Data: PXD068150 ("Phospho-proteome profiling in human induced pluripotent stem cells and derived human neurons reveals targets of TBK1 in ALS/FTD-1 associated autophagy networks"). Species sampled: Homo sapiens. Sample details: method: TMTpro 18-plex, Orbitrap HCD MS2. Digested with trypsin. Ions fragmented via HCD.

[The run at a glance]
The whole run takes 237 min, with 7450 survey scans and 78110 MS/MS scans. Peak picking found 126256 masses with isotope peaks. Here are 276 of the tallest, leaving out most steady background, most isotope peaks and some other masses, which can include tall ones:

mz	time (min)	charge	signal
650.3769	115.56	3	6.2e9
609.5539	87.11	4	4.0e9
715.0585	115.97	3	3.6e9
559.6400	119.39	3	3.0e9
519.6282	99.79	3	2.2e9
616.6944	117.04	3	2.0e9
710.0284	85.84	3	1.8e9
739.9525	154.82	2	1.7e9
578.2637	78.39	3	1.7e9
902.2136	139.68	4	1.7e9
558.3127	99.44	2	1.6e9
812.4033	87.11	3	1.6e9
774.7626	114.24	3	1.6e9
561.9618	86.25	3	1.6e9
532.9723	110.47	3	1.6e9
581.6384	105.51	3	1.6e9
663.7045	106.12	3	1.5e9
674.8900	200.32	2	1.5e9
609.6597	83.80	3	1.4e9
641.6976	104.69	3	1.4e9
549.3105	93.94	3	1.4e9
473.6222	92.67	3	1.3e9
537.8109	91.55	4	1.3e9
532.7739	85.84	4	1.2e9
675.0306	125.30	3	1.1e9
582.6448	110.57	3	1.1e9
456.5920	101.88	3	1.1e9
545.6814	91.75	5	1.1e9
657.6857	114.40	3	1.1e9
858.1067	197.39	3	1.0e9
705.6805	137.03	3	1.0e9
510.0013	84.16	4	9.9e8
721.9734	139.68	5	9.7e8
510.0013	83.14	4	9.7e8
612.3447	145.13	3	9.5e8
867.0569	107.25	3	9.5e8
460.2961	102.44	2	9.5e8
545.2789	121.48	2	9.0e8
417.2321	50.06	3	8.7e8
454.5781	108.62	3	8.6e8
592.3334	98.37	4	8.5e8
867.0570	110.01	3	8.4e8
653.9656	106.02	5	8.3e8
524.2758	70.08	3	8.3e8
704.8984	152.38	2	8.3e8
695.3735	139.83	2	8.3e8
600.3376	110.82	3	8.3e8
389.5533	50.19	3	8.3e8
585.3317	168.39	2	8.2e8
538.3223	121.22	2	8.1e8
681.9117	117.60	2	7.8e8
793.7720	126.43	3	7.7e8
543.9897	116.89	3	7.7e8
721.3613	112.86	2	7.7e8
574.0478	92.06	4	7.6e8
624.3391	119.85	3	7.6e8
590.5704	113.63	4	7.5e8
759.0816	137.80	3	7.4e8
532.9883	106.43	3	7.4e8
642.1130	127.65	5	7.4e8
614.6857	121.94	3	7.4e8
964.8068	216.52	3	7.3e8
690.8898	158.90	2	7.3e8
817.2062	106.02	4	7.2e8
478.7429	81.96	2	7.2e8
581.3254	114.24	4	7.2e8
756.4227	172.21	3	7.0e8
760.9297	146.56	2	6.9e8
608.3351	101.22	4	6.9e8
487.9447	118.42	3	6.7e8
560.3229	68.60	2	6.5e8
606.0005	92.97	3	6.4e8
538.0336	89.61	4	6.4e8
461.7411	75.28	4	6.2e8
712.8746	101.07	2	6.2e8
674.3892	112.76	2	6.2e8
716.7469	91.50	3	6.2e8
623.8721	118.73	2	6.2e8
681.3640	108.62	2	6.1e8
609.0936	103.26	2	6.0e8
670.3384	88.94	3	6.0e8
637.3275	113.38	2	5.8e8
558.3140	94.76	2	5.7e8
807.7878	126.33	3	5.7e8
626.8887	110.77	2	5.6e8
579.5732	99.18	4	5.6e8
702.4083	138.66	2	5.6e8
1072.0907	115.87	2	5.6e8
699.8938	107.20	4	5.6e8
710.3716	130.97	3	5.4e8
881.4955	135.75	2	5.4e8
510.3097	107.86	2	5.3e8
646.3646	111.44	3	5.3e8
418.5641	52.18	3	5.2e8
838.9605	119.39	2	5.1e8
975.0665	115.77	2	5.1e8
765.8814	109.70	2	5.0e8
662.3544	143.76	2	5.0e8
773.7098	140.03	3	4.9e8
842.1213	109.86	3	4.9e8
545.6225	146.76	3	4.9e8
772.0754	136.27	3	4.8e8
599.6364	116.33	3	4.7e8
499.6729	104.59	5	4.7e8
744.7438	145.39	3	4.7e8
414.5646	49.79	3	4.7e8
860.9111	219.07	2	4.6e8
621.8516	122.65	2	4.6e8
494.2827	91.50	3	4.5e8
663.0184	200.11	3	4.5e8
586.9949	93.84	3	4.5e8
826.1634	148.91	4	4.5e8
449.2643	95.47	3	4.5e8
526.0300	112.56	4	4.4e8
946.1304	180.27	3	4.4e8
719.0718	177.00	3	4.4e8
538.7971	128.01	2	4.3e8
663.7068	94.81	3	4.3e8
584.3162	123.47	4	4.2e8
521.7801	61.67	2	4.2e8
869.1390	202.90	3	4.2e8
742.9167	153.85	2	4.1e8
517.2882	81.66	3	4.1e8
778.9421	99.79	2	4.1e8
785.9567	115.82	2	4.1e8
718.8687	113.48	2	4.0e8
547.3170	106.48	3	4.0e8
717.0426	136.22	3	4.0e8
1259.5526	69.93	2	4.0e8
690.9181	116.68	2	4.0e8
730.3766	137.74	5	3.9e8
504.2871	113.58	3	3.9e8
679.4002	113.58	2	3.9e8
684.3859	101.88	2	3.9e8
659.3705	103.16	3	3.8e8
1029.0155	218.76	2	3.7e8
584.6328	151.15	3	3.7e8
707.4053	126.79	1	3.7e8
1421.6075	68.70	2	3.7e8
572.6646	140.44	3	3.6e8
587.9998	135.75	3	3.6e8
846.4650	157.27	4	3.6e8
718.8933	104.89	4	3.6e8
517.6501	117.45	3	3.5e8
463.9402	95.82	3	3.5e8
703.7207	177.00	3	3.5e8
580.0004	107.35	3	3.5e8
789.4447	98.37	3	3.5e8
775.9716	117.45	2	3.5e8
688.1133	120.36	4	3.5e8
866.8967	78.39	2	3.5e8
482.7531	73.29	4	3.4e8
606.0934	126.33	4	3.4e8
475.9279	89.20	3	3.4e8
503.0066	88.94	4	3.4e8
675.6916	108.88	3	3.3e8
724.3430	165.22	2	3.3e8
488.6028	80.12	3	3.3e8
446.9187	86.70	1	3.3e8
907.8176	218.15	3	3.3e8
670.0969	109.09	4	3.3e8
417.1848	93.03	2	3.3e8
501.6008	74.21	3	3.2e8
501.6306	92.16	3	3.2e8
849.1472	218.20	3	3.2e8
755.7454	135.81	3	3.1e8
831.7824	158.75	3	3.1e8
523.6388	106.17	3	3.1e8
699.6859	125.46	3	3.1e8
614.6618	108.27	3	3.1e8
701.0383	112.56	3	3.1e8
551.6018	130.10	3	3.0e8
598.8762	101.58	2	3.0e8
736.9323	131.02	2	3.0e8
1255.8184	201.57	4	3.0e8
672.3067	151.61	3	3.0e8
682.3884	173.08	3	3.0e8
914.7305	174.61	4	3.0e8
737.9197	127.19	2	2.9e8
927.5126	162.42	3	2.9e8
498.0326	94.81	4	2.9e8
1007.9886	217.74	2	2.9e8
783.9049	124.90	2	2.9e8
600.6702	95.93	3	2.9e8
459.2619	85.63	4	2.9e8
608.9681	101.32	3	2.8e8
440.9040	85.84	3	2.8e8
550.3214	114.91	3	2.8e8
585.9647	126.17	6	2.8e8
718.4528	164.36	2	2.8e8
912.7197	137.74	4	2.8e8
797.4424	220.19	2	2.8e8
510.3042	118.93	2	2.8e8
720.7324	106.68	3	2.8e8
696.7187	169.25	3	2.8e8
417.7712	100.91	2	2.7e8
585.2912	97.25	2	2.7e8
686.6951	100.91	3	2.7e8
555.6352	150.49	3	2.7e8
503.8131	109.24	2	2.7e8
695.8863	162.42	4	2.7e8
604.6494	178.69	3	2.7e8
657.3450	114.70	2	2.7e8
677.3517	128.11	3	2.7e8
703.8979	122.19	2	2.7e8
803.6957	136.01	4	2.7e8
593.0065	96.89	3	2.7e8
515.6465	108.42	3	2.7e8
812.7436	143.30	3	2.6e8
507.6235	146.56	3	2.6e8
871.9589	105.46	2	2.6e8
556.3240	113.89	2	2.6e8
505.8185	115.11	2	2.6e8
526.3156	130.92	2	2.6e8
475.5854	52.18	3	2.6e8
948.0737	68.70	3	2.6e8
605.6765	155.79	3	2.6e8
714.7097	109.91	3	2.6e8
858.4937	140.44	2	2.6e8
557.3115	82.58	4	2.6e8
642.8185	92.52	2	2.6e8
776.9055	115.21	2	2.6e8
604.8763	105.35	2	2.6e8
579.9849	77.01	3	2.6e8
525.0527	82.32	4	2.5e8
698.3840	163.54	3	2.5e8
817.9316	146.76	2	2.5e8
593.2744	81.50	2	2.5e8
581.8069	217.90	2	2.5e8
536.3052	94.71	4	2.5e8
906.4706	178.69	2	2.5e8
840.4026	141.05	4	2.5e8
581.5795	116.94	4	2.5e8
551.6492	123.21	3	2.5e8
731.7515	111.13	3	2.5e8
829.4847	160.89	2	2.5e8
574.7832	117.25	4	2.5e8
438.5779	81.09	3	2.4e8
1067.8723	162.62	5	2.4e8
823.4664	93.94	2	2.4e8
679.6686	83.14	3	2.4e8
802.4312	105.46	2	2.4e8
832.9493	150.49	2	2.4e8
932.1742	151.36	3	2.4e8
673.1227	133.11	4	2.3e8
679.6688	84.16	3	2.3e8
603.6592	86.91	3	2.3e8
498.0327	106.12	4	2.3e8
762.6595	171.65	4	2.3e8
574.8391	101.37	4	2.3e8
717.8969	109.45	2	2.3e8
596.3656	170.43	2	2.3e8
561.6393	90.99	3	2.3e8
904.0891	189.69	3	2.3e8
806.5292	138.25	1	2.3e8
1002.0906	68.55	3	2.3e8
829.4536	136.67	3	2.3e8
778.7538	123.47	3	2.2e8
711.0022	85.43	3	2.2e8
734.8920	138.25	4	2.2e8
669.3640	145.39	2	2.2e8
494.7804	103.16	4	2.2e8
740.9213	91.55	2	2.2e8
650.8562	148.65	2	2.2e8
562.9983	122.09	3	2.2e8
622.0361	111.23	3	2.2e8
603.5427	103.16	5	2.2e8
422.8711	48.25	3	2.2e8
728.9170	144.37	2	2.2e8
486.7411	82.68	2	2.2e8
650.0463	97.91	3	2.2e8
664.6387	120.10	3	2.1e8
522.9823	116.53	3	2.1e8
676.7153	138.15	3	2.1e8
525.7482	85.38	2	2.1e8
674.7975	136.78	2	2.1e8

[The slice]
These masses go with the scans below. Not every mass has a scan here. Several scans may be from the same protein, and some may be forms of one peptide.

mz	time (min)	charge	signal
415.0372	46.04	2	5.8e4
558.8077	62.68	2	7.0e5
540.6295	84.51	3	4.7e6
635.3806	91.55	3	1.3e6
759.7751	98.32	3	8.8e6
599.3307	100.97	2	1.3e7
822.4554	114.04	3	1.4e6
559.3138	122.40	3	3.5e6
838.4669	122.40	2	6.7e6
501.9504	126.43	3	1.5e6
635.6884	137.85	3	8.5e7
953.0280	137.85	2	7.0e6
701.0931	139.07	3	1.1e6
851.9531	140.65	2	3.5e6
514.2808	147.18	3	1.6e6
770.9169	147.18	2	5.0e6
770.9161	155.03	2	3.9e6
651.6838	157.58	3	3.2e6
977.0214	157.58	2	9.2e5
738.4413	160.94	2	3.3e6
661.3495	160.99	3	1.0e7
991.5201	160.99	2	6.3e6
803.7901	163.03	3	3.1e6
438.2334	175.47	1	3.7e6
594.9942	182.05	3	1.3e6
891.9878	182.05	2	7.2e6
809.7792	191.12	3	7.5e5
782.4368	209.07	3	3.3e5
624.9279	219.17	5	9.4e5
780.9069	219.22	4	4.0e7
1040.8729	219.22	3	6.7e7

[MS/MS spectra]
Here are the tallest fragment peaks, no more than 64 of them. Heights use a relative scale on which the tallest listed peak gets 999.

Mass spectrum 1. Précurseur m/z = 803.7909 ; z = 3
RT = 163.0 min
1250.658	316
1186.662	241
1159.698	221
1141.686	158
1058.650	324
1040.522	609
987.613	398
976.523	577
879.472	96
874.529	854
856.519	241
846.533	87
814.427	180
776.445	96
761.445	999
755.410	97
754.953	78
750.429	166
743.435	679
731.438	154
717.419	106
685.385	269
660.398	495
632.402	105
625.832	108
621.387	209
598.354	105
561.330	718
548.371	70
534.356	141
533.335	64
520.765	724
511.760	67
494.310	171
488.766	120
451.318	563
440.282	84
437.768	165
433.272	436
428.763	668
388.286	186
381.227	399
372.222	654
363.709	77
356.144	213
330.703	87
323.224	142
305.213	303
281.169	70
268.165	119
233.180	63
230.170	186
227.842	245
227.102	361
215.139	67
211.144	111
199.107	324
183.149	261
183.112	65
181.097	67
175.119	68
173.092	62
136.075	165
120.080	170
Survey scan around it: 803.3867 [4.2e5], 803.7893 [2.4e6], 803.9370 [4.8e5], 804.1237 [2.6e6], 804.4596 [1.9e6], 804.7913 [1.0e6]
Fragment annotation: 451.318 = y1; 598.354 = y2; 685.385 = y3; 814.427 = y4; 1040.522 = y6; 520.765 = y6++; 1250.658 = y8; 625.832 = y8++; 433.272 = b1; 561.330 = b2; 660.398 = b3; 761.445 = b4; 874.529 = b5; 987.613 = b6; 1058.650 = b7; 1159.698 = b8; 534.356 = y2-CH4SO; 621.387 = y3-CH4SO; 750.429 = y4-CH4SO; 879.472 = y5-CH4SO; 976.523 = y6-CH4SO; 488.766 = y6-CH4SO++; 511.760 = y6-H2O++; 1186.662 = y8-CH4SO; 743.435 = b4-H2O; 856.519 = b5-H2O; 1141.686 = b8-H2O; 533.335 = a2; 632.402 = a3; 846.533 = a5; 173.092 = internal AT; 181.097 = internal TP-H2O; 183.149 = internal PL-CO; 199.107 = internal TP; 211.144 = internal PL; 215.139 = internal TI; 227.102 = internal PE; 356.144 = internal PEE; 305.213 = whole tag
Candidate sequences:
  [+304.2071]-QQVTILATPLPEESM[+15.9949]K[+304.2071] | almost certain

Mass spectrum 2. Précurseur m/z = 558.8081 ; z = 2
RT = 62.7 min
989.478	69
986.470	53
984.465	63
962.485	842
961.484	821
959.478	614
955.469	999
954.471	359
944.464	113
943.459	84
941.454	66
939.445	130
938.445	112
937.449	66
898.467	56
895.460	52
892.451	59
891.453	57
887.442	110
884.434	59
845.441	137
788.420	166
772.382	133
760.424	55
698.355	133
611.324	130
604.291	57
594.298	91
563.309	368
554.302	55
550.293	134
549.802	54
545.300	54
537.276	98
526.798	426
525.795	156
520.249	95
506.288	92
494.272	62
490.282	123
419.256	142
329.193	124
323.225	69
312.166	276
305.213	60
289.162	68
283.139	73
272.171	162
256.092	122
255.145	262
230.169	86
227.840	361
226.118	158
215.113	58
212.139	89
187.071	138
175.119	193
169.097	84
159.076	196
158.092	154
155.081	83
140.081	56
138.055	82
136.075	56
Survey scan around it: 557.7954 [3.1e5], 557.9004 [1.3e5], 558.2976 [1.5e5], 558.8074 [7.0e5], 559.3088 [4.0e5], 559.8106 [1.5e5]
Fragment annotation: 175.119 = y1; 272.171 = y2; 329.193 = y3; 554.302 = y5; 611.324 = y6; 698.355 = y7; 419.256 = b1; 506.288 = b2; 563.309 = b3; 788.420 = b5; 845.441 = b6; 158.092 = y1-NH3; 255.145 = y2-NH3; 312.166 = y3-NH3; 537.276 = y5-NH3; 594.298 = y6-NH3; 545.300 = b3-H2O; 760.424 = a5; 549.802 = prec-H2O++; 550.293 = prec-NH3++; 283.139 = internal GPQ; 305.213 = whole tag
Candidate sequences:
  [+304.2071]-NSGPQGPR | almost certain

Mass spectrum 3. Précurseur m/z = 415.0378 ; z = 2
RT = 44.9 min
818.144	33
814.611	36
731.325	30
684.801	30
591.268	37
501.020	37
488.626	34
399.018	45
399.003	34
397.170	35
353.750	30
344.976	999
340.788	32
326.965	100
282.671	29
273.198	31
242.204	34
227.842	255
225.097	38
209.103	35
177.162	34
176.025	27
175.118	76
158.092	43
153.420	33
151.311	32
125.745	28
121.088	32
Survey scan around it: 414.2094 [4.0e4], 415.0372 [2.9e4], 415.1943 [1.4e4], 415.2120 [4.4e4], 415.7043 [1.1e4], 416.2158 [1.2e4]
Fragment annotation: -
Candidate sequences: unassigned

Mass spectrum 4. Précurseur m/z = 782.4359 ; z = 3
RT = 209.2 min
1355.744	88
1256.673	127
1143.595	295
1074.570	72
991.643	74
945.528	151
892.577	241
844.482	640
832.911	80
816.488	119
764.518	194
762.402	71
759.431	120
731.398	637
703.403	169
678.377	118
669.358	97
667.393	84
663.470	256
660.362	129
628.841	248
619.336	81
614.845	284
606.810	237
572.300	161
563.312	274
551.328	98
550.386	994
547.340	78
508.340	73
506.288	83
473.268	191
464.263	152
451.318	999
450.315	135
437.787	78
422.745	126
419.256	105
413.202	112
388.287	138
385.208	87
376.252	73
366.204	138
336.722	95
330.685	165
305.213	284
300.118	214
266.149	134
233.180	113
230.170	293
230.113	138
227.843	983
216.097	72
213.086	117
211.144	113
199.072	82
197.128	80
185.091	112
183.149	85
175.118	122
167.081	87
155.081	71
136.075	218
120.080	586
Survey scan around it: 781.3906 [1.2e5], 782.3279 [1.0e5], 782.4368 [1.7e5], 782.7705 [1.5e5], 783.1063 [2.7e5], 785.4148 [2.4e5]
Fragment annotation: 451.318 = y1; 550.386 = y2; 663.470 = y3; 764.518 = y4; 892.577 = y5; 991.643 = y6; 419.256 = b1; 506.288 = b2; 563.312 = b3; 660.362 = b4; 731.398 = b5; 844.482 = b6; 945.528 = b7; 1074.570 = b8; 437.787 = y5-H2O++; 1143.595 = b9-H3PO4; 1256.673 = b10-H3PO4; 1355.744 = b11-H3PO4; 703.403 = a5; 816.488 = a6; 155.081 = internal GP; 230.113 = internal QT; 305.213 = whole tag
Candidate sequences:
  [+304.2071]-NSGPALTES[+79.9663]LVQTLVK[+304.2071] | almost certain

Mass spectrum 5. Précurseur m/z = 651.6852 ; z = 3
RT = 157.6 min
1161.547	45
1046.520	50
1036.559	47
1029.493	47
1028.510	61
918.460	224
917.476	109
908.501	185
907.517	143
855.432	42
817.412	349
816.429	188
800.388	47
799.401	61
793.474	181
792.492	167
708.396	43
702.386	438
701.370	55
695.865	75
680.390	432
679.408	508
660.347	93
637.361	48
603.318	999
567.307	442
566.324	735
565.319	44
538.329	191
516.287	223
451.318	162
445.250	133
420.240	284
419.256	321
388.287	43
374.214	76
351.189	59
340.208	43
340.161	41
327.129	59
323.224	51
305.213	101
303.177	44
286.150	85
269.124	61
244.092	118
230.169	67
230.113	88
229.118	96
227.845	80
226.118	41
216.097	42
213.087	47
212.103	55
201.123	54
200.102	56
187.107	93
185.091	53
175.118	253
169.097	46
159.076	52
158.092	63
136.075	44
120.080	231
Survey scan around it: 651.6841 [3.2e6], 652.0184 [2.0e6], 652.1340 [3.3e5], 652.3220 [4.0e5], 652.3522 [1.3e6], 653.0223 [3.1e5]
Fragment annotation: 175.118 = y1; 303.177 = y2; 374.214 = y3; 445.250 = y4; 516.287 = y5; 603.318 = y6; 702.386 = y7; 817.412 = y8; 918.460 = y9; 1046.520 = y10; 1161.547 = y11; 419.256 = b1; 566.324 = b2; 679.408 = b3; 792.492 = b4; 907.517 = b5; 158.092 = y1-NH3; 286.150 = y2-NH3; 799.401 = y8-H2O; 800.388 = y8-NH3; 1028.510 = y10-H2O; 1029.493 = y10-NH3; 538.329 = a2; 159.076 = internal SA; 169.097 = internal VS-H2O; 187.107 = internal VS; 200.102 = internal AQ; 201.123 = internal LD-CO; 212.103 = internal QT-H2O; 216.097 = internal DQ-CO; 229.118 = internal LD; 230.113 = internal QT; 244.092 = internal DQ; 120.080 = immonium F; 305.213 = whole tag
Candidate sequences:
  [+304.2071]-NFILDQTN[+0.9840]VSAAAQR | highly likely

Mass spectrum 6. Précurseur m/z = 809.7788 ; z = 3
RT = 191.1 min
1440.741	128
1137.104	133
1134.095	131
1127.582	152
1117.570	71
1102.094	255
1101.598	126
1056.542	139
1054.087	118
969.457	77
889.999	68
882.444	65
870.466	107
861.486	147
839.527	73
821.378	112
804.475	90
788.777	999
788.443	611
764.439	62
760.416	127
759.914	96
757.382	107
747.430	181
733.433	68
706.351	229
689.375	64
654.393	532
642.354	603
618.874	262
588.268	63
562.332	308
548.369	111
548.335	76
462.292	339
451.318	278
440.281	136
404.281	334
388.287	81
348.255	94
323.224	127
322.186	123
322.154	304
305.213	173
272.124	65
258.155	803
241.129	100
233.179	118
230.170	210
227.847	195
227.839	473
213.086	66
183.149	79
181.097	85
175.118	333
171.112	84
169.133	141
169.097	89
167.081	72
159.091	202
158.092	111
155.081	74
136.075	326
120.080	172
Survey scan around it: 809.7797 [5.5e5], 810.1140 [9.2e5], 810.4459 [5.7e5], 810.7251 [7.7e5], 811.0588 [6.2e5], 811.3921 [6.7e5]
Fragment annotation: 175.118 = y1; 322.154 = y2; 706.351 = y6; 821.378 = y7; 462.292 = b3++; 562.332 = b5++; 618.874 = b6++; 654.393 = b7++; 747.430 = b8++; 861.486 = b10++; 889.999 = b11++; 158.092 = y1-NH3; 258.155 = y2-CH4SO; 642.354 = y6-CH4SO; 757.382 = y7-CH4SO; 870.466 = y8-CH4SO; 1056.542 = y9-CH4SO; 1127.582 = y10-CH4SO; 1440.741 = y13-CH4SO; 348.255 = a1; 788.443 = prec-CH4SO+++; 272.124 = internal DGV; 159.091 = immonium W; 305.213 = whole tag; 788.777 = prec-CH4SO+++ 13C
Candidate sequences:
  [+304.2071]-AK[+304.2071]DAELAWIDGVLDM[+15.9949]R | almost certain

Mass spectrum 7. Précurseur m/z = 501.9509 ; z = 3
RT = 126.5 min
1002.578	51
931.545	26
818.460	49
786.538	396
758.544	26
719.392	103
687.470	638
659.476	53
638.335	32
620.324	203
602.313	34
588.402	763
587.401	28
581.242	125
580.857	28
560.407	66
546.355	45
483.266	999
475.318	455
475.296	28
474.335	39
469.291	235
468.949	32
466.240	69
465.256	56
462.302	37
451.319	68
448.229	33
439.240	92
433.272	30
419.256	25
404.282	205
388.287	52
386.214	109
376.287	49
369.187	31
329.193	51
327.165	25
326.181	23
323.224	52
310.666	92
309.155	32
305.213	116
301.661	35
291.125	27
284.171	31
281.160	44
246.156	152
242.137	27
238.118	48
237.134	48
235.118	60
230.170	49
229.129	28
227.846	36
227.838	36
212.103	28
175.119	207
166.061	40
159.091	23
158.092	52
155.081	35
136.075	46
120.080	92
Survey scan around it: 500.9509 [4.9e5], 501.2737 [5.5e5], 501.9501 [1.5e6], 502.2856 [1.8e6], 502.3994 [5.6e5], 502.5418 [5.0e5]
Fragment annotation: 175.119 = y1; 246.156 = y2; 581.242 = y5; 291.125 = y5++; 404.282 = b1; 475.318 = b2; 588.402 = b3; 687.470 = b4; 786.538 = b5; 462.302 = b6++; 158.092 = y1-NH3; 229.129 = y2-NH3; 329.193 = y3-H3PO4; 386.214 = y4-H3PO4; 483.266 = y5-H3PO4; 242.137 = y5-H3PO4++; 620.324 = y6-H3PO4; 310.666 = y6-H3PO4++; 719.392 = y7-H3PO4; 818.460 = y8-H3PO4; 931.545 = y9-H3PO4; 1002.578 = y10-H3PO4; 580.857 = b9-H3PO4++; 376.287 = a1; 560.407 = a3; 659.476 = a4; 758.544 = a5; 469.291 = prec-H3PO4+++; 155.081 = internal PG; 235.118 = internal HP; 237.134 = internal VH; 305.213 = whole tag
Candidate sequences:
  [+304.2071]-VALVVHPGT[+79.9663]AR | almost certain

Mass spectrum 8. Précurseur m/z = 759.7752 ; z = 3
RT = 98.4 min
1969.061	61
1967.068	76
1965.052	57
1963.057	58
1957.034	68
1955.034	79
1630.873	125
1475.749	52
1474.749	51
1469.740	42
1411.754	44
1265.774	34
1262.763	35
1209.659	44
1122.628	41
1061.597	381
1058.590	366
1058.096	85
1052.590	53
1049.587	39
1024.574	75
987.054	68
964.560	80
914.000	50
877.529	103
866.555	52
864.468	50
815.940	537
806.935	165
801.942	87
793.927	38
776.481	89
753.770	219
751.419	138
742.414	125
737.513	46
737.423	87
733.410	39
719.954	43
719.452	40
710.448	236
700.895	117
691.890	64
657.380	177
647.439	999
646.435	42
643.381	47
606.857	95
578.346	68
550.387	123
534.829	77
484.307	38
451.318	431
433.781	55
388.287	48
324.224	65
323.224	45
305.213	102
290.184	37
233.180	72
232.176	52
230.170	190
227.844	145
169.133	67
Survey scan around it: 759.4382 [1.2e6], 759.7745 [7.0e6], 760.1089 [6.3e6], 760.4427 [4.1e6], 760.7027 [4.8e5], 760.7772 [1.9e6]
Fragment annotation: 451.318 = y1; 550.387 = y2; 647.439 = y3; 324.224 = y3++; 776.481 = y4; 877.529 = y5; 964.560 = y6; 1122.628 = y8; 1209.659 = y9; 1411.754 = y11; 737.513 = b1; 866.555 = b2; 433.781 = b2++; 484.307 = b3++; 534.829 = b4++; 578.346 = b5++; 606.857 = b6++; 657.380 = b7++; 700.895 = b8++; 751.419 = b9++; 1630.873 = b10; 815.940 = b10++; 864.468 = b11++; 914.000 = b12++; 691.890 = b8-H2O++; 742.414 = b9-H2O++; 806.935 = b10-H2O++; 753.770 = prec-H2O+++; 305.213 = whole tag
Candidate sequences:
  [+304.2071]-K[+304.2071]ETTSGTSTEPVK[+304.2071] | almost certain

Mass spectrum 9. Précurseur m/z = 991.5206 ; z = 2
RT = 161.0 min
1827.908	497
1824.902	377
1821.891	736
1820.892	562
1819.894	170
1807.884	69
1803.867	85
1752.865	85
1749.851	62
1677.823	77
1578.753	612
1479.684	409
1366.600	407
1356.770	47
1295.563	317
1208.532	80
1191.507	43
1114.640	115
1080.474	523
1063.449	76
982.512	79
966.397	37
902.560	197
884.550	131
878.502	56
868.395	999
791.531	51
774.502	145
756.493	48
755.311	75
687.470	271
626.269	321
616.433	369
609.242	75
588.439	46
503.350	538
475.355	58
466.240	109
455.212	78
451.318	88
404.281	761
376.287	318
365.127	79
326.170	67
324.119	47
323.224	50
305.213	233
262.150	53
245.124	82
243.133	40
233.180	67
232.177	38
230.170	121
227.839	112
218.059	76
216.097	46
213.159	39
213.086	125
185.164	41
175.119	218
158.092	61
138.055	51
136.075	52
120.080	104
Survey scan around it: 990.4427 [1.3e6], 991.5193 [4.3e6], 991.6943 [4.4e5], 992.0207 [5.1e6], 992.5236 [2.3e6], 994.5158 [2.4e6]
Fragment annotation: 175.119 = y1; 262.150 = y2; 466.240 = y4; 626.269 = y5; 755.311 = y6; 868.395 = y7; 1080.474 = y9; 1208.532 = y10; 1295.563 = y11; 1366.600 = y12; 1479.684 = y13; 1578.753 = y14; 404.281 = b1; 503.350 = b2; 616.433 = b3; 687.470 = b4; 774.502 = b5; 902.560 = b6; 1114.640 = b8; 1356.770 = b10; 158.092 = y1-NH3; 245.124 = y2-NH3; 609.242 = y5-NH3; 966.397 = y8-NH3; 1063.449 = y9-NH3; 1191.507 = y10-NH3; 756.493 = b5-H2O; 884.550 = b6-H2O; 376.287 = a1; 475.355 = a2; 588.439 = a3; 982.512 = prec-H2O++; 185.164 = internal VL-CO; 213.086 = internal PD; 213.159 = internal VL; 216.097 = internal SQ; 218.059 = internal C[+57.0215]G; 243.133 = internal LE; 326.170 = internal PDL; 365.127 = internal C[+57.0215]GF; 455.212 = internal PDLE; 120.080 = immonium F; 305.213 = whole tag
Candidate sequences:
  [+304.2071]-VVLASQPDLEC[+57.0215]GFSR | almost certain

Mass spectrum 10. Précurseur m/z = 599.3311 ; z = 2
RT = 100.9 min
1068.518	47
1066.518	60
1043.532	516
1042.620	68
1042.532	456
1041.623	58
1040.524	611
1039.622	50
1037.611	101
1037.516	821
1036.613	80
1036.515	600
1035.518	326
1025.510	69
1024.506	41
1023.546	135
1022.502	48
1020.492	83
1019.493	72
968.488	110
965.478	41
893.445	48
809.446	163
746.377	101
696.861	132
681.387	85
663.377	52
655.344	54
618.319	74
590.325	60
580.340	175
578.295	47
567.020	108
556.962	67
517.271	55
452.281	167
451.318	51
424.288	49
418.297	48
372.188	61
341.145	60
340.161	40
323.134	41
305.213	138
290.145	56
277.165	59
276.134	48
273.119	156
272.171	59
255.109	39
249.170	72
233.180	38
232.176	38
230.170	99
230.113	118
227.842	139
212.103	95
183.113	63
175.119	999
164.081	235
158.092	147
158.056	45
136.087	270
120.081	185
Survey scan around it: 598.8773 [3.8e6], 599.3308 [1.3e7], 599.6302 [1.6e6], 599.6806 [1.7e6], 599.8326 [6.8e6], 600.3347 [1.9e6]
Fragment annotation: 175.119 = y1; 290.145 = y2; 517.271 = y4; 618.319 = y5; 746.377 = y6; 452.281 = b1; 580.340 = b2; 681.387 = b3; 809.446 = b4; 1023.546 = b6; 158.092 = y1-NH3; 273.119 = y2-NH3; 372.188 = y3-NH3; 663.377 = b3-H2O; 424.288 = a1; 590.325 = prec-H2O++; 120.081 = immonium F; 305.213 = whole tag
Candidate sequences:
  [+304.2071]-FQTQVDR | almost certain

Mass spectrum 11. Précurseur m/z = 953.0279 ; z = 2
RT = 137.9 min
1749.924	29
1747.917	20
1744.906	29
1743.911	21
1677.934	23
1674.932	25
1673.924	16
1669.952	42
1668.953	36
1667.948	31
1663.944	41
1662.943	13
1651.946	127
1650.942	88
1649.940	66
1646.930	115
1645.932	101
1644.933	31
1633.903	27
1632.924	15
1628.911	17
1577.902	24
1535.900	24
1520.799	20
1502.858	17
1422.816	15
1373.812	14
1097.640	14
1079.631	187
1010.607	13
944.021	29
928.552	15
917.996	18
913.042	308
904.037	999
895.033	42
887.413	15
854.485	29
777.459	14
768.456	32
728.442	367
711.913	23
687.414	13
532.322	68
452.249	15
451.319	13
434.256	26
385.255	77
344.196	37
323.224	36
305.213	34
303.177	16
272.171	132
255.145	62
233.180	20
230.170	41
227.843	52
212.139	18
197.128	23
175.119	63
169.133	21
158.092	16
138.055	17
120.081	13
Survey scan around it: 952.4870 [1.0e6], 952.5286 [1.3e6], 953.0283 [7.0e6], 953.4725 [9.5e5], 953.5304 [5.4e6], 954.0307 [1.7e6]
Fragment annotation: 175.119 = y1; 272.171 = y2; 385.255 = y3; 532.322 = y4; 728.442 = y6; 434.256 = b1; 1010.607 = b4; 1520.799 = b8; 158.092 = y1-NH3; 255.145 = y2-NH3; 854.485 = y8-H3PO4; 1373.812 = y10-H3PO4; 687.414 = y10-H3PO4++; 1079.631 = b5-H3PO4; 1422.816 = b8-H3PO4; 711.913 = b8-H3PO4++; 1535.900 = b9-H3PO4; 768.456 = b9-H3PO4++; 904.037 = prec-H3PO4++; 944.021 = prec-H2O++; 169.133 = internal PV-CO; 197.128 = internal PV; 344.196 = internal PVF; 120.081 = immonium F; 305.213 = whole tag
Candidate sequences:
  [+304.2071]-ESK[+304.2071]GS[+79.9663]PVFLPR | almost certain

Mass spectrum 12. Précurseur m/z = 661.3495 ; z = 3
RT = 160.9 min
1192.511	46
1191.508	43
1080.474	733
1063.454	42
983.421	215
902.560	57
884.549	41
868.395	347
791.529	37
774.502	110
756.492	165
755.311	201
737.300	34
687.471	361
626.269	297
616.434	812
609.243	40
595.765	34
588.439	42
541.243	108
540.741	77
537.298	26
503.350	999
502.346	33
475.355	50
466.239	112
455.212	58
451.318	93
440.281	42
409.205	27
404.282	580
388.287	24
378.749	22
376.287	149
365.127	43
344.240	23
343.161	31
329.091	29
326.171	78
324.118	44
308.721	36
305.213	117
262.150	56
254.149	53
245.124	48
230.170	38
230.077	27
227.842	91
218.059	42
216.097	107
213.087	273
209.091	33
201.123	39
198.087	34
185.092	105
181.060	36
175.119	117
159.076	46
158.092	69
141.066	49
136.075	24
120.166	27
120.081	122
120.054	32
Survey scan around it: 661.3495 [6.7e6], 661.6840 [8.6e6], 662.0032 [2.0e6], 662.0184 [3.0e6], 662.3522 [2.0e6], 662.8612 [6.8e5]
Same neutral mass as scan 9, at another charge and at about the same time. Shared peaks include that scan's b6, y1, y2, y4, y5, y6, y7 and y9.
Fragment annotation: 175.119 = y1; 262.150 = y2; 466.239 = y4; 626.269 = y5; 755.311 = y6; 868.395 = y7; 983.421 = y8; 1080.474 = y9; 540.741 = y9++; 404.282 = b1; 503.350 = b2; 616.434 = b3; 687.471 = b4; 774.502 = b5; 902.560 = b6; 158.092 = y1-NH3; 245.124 = y2-NH3; 609.243 = y5-NH3; 737.300 = y6-H2O; 1063.454 = y9-NH3; 1191.508 = y10-NH3; 595.765 = y10-H2O++; 756.492 = b5-H2O; 884.549 = b6-H2O; 376.287 = a1; 475.355 = a2; 588.439 = a3; 141.066 = internal AS-H2O; 159.076 = internal AS; 185.092 = internal PD-CO; 198.087 = internal SQ-H2O; 213.087 = internal PD; 216.097 = internal SQ; 218.059 = internal C[+57.0215]G; 326.171 = internal PDL; 365.127 = internal C[+57.0215]GF; 455.212 = internal PDLE; 120.081 = immonium F; 305.213 = whole tag; 1192.511 = y10-NH3 13C
Candidate sequences:
  [+304.2071]-VVLASQPDLEC[+57.0215]GFSR | almost certain

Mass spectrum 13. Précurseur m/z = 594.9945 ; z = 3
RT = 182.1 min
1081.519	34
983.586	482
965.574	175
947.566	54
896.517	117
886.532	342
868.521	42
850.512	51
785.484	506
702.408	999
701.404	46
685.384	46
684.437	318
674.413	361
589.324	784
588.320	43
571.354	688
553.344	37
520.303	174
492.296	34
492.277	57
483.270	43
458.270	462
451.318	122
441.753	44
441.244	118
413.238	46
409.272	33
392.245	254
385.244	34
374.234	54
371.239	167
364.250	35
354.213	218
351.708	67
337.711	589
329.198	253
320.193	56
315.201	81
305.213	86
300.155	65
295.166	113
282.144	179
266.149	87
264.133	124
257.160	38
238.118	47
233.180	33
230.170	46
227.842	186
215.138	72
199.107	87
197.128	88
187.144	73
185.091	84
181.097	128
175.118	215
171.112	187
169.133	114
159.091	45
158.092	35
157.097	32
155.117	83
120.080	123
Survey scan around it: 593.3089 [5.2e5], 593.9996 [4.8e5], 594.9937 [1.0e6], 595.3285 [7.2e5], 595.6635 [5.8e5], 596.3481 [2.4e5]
Fragment annotation: 175.118 = y1; 371.239 = y3; 458.270 = y4; 571.354 = y5; 684.437 = y6; 785.484 = y7; 886.532 = y8; 983.586 = y9; 492.296 = y9++; 392.245 = b1; 520.303 = b2; 158.092 = y1-NH3; 257.160 = y2-NH3; 354.213 = y3-NH3; 441.244 = y4-NH3; 553.344 = y5-H2O; 868.521 = y8-H2O; 965.574 = y9-H2O; 702.408 = b4-H3PO4; 1081.519 = b7-H2O; 364.250 = a1; 157.097 = internal SP-CO; 169.133 = internal PV-CO; 171.112 = internal PT-CO; 181.097 = internal PT-H2O; 185.091 = internal SP; 187.144 = internal TL-CO; 197.128 = internal PV; 199.107 = internal PT; 215.138 = internal TL; 282.144 = internal PTT-H2O; 300.155 = internal PTT; 413.238 = internal LPTT; 305.213 = whole tag
Candidate sequences:
  [+304.2071]-SQS[+79.9663]LPTTLLSPVR | almost certain

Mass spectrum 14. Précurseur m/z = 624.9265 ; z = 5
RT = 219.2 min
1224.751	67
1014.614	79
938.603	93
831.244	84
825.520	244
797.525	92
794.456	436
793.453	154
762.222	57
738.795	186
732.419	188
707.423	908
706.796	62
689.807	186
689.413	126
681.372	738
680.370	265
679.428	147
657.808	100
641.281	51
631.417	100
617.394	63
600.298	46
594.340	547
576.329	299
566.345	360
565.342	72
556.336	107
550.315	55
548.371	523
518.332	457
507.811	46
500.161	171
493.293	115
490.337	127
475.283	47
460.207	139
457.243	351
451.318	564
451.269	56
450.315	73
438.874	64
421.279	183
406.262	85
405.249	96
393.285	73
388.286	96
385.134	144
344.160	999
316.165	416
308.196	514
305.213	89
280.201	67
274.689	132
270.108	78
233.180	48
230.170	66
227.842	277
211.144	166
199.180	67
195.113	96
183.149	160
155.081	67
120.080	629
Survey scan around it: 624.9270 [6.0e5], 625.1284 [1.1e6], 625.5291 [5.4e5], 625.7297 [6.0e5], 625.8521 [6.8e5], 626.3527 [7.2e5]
Fragment annotation: 451.318 = y1; 548.371 = y2; 274.689 = y2++; 738.795 = y10++; 406.262 = b1; 493.293 = b2; 594.340 = b3; 707.423 = b4; 1014.614 = b7; 1224.751 = b9; 617.394 = y3-H3PO4; 732.419 = y4-H3PO4; 641.281 = y9-H3PO4++; 689.807 = y10-H3PO4++; 706.796 = y10-CH4SO++; 475.283 = b2-H2O; 576.329 = b3-H2O; 689.413 = b4-H2O; 566.345 = a3; 679.428 = a4; 270.108 = internal PGD; 308.196 = internal LPP; 385.134 = internal PGDD; 405.249 = internal PPLP; 421.279 = internal LPPL; 500.161 = internal PGDDD; 518.332 = internal PPLPL; 631.417 = internal PLPPLL; 305.213 = whole tag
Candidate sequences:
  [+304.2071]-TSTLPPLPLPPLLPGDDDM[+15.9949]DS[+79.9663]PK[+304.2071] | almost certain

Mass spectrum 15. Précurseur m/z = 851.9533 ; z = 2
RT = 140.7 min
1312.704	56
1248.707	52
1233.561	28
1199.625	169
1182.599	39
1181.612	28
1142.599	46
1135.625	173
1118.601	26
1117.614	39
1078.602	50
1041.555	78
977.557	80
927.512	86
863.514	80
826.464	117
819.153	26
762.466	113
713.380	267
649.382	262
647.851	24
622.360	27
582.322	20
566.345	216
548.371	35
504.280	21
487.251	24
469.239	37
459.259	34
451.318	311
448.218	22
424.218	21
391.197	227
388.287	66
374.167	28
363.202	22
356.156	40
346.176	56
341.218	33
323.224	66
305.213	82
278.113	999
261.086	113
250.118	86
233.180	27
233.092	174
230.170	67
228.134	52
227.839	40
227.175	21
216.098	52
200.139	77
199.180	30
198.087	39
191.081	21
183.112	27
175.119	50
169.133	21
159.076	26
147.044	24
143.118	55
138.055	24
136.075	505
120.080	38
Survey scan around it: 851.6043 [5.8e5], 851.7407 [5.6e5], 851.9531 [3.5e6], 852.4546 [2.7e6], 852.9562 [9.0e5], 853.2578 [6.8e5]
Fragment annotation: 451.318 = y1; 566.345 = y2; 713.380 = y3; 826.464 = y4; 927.512 = y5; 1041.555 = y6; 1142.599 = y7; 1199.625 = y8; 1312.704 = y9; 278.113 = b2; 391.197 = b3; 504.280 = b4; 649.382 = y3-CH4SO; 762.466 = y4-CH4SO; 863.514 = y5-CH4SO; 977.557 = y6-CH4SO; 1078.602 = y7-CH4SO; 1135.625 = y8-CH4SO; 1181.612 = y8-H2O; 1182.599 = y8-NH3; 1248.707 = y9-CH4SO; 647.851 = y9-H2O++; 261.086 = b2-NH3; 374.167 = b3-NH3; 487.251 = b4-NH3; 250.118 = a2; 363.202 = a3; 159.076 = internal GT; 198.087 = internal TN-H2O; 199.180 = internal IL-CO; 200.139 = internal NI-CO; 216.098 = internal TN; 227.175 = internal IL; 228.134 = internal NI; 341.218 = internal NIL; 136.075 = immonium Y; 305.213 = whole tag
Candidate sequences:
  YNILGTNTIM[+15.9949]DK[+304.2071] | almost certain

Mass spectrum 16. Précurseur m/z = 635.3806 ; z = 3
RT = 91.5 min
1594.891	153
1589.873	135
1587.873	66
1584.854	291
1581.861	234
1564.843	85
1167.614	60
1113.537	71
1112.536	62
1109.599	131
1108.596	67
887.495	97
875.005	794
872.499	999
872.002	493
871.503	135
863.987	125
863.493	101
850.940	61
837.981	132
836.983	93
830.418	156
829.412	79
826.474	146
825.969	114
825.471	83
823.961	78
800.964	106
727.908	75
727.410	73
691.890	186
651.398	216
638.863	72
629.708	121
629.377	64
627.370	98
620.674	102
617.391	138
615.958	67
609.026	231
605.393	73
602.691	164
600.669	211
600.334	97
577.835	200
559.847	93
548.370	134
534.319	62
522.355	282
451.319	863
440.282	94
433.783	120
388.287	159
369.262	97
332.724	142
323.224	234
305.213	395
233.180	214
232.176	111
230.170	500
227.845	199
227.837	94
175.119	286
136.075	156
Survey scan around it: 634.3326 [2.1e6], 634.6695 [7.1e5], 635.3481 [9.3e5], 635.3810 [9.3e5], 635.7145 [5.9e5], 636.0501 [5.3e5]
Fragment annotation: 451.319 = y1; 522.355 = y2; 651.398 = y3; 1167.614 = y8; 369.262 = b1++; 433.783 = b2++; 534.319 = b4++; 577.835 = b5++; 627.370 = b6++; 691.890 = b7++; 727.410 = b8++; 629.377 = prec-H2O+++; 629.708 = prec-NH3+++; 305.213 = whole tag; 727.908 = b8++ 13C
Candidate sequences:
  [+304.2071]-K[+304.2071]ENSSVEAK[+304.2071] | almost certain

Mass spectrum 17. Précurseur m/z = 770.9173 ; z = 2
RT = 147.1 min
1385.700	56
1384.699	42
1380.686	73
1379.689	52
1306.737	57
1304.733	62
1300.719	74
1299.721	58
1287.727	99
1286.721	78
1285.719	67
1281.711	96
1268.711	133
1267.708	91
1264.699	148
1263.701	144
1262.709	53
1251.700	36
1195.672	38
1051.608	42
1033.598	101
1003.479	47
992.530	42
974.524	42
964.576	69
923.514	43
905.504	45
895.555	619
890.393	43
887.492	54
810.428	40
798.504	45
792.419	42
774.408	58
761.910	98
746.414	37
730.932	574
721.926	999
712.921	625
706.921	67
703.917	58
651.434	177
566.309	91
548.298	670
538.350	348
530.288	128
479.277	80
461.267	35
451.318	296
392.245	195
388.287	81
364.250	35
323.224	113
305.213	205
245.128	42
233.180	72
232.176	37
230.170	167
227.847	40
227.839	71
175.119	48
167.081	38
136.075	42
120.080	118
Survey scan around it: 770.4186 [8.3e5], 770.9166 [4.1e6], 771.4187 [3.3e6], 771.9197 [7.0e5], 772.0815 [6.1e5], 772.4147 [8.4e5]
Fragment annotation: 451.318 = y1; 538.350 = y2; 651.434 = y3; 798.504 = y4; 895.555 = y5; 392.245 = b1; 479.277 = b2; 890.393 = b5; 1003.479 = b6; 964.576 = y6-H3PO4; 1051.608 = y7-H3PO4; 461.267 = b2-H2O; 548.298 = b3-H3PO4; 792.419 = b5-H3PO4; 905.504 = b6-H3PO4; 992.530 = b7-H3PO4; 364.250 = a1; 721.926 = prec-H3PO4++; 761.910 = prec-H2O++; 245.128 = internal PF; 120.080 = immonium F; 305.213 = whole tag
Candidate sequences:
  [+304.2071]-SSS[+79.9663]PFLSK[+304.2071] | almost certain

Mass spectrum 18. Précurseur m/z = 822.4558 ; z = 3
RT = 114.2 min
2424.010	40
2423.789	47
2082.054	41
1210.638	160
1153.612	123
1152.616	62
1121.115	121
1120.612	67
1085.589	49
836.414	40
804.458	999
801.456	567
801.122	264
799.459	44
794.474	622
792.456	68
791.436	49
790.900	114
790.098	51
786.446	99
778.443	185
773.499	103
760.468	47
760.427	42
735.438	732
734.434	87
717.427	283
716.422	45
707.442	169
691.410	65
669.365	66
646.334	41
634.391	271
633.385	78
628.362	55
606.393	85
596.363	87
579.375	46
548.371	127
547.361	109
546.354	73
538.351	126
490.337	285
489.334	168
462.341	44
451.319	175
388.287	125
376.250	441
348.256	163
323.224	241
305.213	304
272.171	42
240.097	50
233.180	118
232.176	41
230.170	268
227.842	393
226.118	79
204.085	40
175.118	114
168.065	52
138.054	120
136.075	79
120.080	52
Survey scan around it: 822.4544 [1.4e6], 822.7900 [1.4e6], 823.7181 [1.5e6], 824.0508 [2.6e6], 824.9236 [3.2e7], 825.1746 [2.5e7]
Fragment annotation: 451.319 = y1; 538.351 = y2; 1210.638 = y9; 628.362 = b5++; 791.436 = b9++; 646.334 = b3-CH4SO; 801.122 = prec-CH4SO+++; 305.213 = whole tag; 801.456 = prec-CH4SO+++ 13C
Candidate sequences:
  [+304.2071]-M[+15.9949]EEIK[+304.2071]PASASC[+57.0215]VSK[+304.2071] | about even

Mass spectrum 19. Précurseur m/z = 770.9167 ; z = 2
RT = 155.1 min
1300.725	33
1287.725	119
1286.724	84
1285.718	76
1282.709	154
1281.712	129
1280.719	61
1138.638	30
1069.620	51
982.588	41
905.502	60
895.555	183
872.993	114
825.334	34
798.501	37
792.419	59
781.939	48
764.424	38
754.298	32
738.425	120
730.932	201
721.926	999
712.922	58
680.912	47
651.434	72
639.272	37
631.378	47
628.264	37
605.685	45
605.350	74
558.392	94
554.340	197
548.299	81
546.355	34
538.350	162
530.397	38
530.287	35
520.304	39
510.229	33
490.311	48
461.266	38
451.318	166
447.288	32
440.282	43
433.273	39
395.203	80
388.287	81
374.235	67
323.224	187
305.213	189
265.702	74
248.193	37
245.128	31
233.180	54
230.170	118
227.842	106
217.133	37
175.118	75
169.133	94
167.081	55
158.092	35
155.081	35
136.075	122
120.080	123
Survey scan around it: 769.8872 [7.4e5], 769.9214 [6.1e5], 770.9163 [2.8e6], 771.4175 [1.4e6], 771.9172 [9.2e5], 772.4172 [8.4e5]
The same precursor as scan 17, but 8 min later. A modification may sit on another residue here, which would move the fragments between the two sites. The peaks in common include scan 17's y1, y2, y3, y4 and y5.
Fragment annotation: 451.318 = y1; 538.350 = y2; 651.434 = y3; 798.501 = y4; 895.555 = y5; 982.588 = y6; 1069.620 = y7; 461.266 = b2-H3PO4; 548.299 = b3-H3PO4; 628.264 = b3-H2O; 792.419 = b5-H3PO4; 905.502 = b6-H3PO4; 721.926 = prec-H3PO4++; 120.080 = immonium F; 305.213 = whole tag
Candidate sequences:
  [+304.2071]-S[+79.9663]SSPFLSK[+304.2071] | almost certain

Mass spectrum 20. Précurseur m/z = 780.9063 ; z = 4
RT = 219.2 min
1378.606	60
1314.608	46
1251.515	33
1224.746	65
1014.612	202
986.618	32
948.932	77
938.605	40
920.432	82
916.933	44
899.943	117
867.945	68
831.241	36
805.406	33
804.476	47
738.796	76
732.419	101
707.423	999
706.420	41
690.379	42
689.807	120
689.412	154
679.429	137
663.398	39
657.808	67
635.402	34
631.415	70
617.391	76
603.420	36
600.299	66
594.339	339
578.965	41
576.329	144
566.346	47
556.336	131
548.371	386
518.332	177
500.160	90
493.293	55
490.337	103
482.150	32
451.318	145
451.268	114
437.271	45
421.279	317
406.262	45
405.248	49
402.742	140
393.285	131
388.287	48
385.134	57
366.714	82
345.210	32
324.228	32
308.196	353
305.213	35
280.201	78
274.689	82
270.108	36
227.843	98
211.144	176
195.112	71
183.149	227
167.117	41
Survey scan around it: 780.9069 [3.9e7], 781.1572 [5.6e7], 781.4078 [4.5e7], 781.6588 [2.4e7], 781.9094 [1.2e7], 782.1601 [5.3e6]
The same neutral mass as scan 14, in a different charge state and at about the same time. Shared peaks include that scan's b3, b4, b7, b9, y1, y2, y2++ and y10++.
Fragment annotation: 451.318 = y1; 548.371 = y2; 274.689 = y2++; 738.796 = y10++; 948.932 = y14++; 406.262 = b1; 493.293 = b2; 594.339 = b3; 707.423 = b4; 804.476 = b5; 1014.612 = b7; 1224.746 = b9; 617.391 = y3-H3PO4; 732.419 = y4-H3PO4; 366.714 = y4-H3PO4++; 1378.606 = y10-H3PO4; 689.807 = y10-H3PO4++; 899.943 = y14-H3PO4++; 916.933 = y14-CH4SO++; 576.329 = b3-H2O; 689.412 = b4-H2O; 566.346 = a3; 679.429 = a4; 986.618 = a7; 167.117 = internal PP-CO; 183.149 = internal LP-CO; 195.112 = internal PP; 211.144 = internal LP; 270.108 = internal PGD; 308.196 = internal LPP; 324.228 = internal LPL; 385.134 = internal PGDD; 405.248 = internal PPLP; 421.279 = internal LPPL; 500.160 = internal PGDDD; 518.332 = internal PPLPL; 631.415 = internal PLPPLL; 305.213 = whole tag
Candidate sequences:
  [+304.2071]-TSTLPPLPLPPLLPGDDDM[+15.9949]DS[+79.9663]PK[+304.2071] | almost certain

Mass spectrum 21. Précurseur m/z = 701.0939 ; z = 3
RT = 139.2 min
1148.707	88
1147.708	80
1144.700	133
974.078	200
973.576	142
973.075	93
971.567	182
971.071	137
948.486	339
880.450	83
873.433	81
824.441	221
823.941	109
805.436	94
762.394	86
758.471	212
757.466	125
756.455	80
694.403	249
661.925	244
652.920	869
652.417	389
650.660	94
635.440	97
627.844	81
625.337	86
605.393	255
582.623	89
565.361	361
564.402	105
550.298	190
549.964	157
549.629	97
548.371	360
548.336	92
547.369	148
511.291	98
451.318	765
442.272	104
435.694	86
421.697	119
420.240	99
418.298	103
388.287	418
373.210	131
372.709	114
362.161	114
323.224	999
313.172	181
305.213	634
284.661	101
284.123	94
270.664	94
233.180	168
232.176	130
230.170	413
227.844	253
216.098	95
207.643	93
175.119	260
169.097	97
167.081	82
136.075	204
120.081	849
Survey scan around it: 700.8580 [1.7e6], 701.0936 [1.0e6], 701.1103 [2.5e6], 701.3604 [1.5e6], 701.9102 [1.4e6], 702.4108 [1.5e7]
Fragment annotation: 451.318 = y1; 564.402 = y2; 635.440 = y3; 420.240 = b1; 627.844 = b6++; 305.213 = whole tag
Candidate sequences:
  [+304.2071]-DK[+304.2071]DTGELVALK[+304.2071] | more likely than not

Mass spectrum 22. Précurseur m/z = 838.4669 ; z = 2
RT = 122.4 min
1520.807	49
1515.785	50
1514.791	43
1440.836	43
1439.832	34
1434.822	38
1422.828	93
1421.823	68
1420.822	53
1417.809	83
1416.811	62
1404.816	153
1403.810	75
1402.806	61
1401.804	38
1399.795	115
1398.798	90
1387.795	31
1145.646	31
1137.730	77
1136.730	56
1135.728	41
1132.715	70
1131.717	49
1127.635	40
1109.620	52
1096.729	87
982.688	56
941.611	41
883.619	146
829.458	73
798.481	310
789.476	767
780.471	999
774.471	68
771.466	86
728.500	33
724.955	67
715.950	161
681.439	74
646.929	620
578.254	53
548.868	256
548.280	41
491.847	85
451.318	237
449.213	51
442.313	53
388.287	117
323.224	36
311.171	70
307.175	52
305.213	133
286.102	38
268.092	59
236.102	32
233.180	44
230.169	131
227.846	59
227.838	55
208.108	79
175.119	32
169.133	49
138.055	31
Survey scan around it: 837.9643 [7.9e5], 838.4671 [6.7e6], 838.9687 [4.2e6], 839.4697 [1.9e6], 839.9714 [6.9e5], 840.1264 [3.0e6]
Fragment annotation: 451.318 = y1; 883.619 = y2; 982.688 = y3; 1096.729 = y4; 548.868 = y4++; 646.929 = y6++; 681.439 = y7-H3PO4++; 724.955 = y8-H3PO4++; 286.102 = b3-H3PO4; 1127.635 = b8-H3PO4; 789.476 = prec-H3PO4++; 829.458 = prec-H2O++; 311.171 = internal PVN; 305.213 = whole tag
Candidate sequences:
  [+42.0106]-SSS[+79.9663]PVNVK[+304.2071]K[+304.2071] | almost certain

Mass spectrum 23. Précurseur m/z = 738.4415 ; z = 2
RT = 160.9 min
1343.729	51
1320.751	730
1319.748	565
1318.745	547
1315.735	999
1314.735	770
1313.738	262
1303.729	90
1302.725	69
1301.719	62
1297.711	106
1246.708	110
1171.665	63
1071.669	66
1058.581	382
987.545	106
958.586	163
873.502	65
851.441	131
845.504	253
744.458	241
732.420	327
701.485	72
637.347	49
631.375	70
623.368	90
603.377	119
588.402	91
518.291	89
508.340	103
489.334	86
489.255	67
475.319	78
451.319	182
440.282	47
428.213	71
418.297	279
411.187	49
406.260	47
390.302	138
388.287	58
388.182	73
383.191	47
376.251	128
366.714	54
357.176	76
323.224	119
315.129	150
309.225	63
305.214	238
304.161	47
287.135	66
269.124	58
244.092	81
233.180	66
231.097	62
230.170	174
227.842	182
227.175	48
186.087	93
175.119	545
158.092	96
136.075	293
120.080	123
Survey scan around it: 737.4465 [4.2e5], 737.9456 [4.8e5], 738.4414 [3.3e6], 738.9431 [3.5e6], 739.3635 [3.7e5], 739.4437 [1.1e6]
Fragment annotation: 175.119 = y1; 304.161 = y2; 518.291 = y4; 631.375 = y5; 744.458 = y6; 873.502 = y7; 987.545 = y8; 1058.581 = y9; 418.297 = b1; 489.334 = b2; 603.377 = b3; 732.420 = b4; 845.504 = b5; 958.586 = b6; 1071.669 = b7; 158.092 = y1-NH3; 287.135 = y2-NH3; 388.182 = y3-NH3; 390.302 = a1; 315.129 = internal ANE; 357.176 = internal NEL; 428.213 = internal ANEL; 305.214 = whole tag
Candidate sequences:
  [+304.2071]-IANELLLTER | almost certain

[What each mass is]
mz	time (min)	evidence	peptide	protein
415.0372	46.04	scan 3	unknown	-
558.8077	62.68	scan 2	[+304.2071]-NSGPQGPR	CDK12
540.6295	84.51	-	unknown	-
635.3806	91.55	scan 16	[+304.2071]-K[+304.2071]ENSSVEAK[+304.2071]	CDK12
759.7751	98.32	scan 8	[+304.2071]-K[+304.2071]ETTSGTSTEPVK[+304.2071]	CDK12
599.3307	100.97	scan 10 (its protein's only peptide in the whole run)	[+304.2071]-FQTQVDR	SCRN2 (rests on one peptide)
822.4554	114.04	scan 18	[+304.2071]-M[+15.9949]EEIK[+304.2071]PASASC[+57.0215]VSK[+304.2071] (uncertain)	FGD4, if the peptide is right
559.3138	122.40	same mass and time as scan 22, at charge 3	[+42.0106]-SSS[+79.9663]PVNVK[+304.2071]K[+304.2071]	HNRNPU
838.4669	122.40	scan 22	[+42.0106]-SSS[+79.9663]PVNVK[+304.2071]K[+304.2071]	HNRNPU
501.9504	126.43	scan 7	[+304.2071]-VALVVHPGT[+79.9663]AR	STX4
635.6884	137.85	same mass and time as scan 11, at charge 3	[+304.2071]-ESK[+304.2071]GS[+79.9663]PVFLPR	CDK12
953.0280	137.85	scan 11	[+304.2071]-ESK[+304.2071]GS[+79.9663]PVFLPR	CDK12
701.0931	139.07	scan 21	[+304.2071]-DK[+304.2071]DTGELVALK[+304.2071] (uncertain)	CDK12, if the peptide is right
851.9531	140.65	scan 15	YNILGTNTIM[+15.9949]DK[+304.2071]	HNRNPU
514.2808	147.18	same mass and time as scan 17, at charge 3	[+304.2071]-SSS[+79.9663]PFLSK[+304.2071]	CDK12
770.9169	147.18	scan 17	[+304.2071]-SSS[+79.9663]PFLSK[+304.2071]	CDK12
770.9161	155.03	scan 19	[+304.2071]-S[+79.9663]SSPFLSK[+304.2071]	CDK12
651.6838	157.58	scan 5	[+304.2071]-NFILDQTN[+0.9840]VSAAAQR	HNRNPU
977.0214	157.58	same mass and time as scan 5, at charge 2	[+304.2071]-NFILDQTN[+0.9840]VSAAAQR	HNRNPU
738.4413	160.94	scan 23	[+304.2071]-IANELLLTER	FGD4
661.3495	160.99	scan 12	[+304.2071]-VVLASQPDLEC[+57.0215]GFSR	CPSF2
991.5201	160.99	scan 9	[+304.2071]-VVLASQPDLEC[+57.0215]GFSR	CPSF2
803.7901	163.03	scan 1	[+304.2071]-QQVTILATPLPEESM[+15.9949]K[+304.2071]	STX4
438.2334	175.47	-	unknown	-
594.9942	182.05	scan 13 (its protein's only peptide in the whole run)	[+304.2071]-SQS[+79.9663]LPTTLLSPVR	ITPRID2 (rests on one peptide)
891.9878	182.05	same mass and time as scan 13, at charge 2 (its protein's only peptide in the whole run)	[+304.2071]-SQS[+79.9663]LPTTLLSPVR	ITPRID2 (rests on one peptide)
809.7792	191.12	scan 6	[+304.2071]-AK[+304.2071]DAELAWIDGVLDM[+15.9949]R	CPSF2
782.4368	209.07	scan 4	[+304.2071]-NSGPALTES[+79.9663]LVQTLVK[+304.2071]	CDK12
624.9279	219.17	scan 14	[+304.2071]-TSTLPPLPLPPLLPGDDDM[+15.9949]DS[+79.9663]PK[+304.2071]	CDK12
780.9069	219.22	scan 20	[+304.2071]-TSTLPPLPLPPLLPGDDDM[+15.9949]DS[+79.9663]PK[+304.2071]	CDK12
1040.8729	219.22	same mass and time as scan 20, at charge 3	[+304.2071]-TSTLPPLPLPPLLPGDDDM[+15.9949]DS[+79.9663]PK[+304.2071]	CDK12

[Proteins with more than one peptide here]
- Scans 1 and 7: 2 peptides of Syntaxin-4 (STX4, Q12846). These scans cover residues 23-33 and 65-80 of its 297 residues.
- Scans 2, 4, 8, 11, 14, 16, 17, 19 and 20: 7 peptides of Cyclin-dependent kinase 12 (CDK12, Q9NYV4). These scans cover residues 332-339, 419-438, 624-646, 1068-1080, 1235-1242 and 1357-1372 of its 1490 residues. Scan 21 may belong here too.
- Scans 5, 15 and 22: 3 peptides of Heterogeneous nuclear ribonucleoprotein U (HNRNPU, Q00839). These scans cover residues 2-10, 525-536 and 576-590 of its 825 residues.
- Scans 6, 9 and 12: 2 peptides of Cleavage and polyadenylation specificity factor subunit 2 (CPSF2, Q9P2I0). These scans cover residues 325-339 and 623-638 of its 782 residues.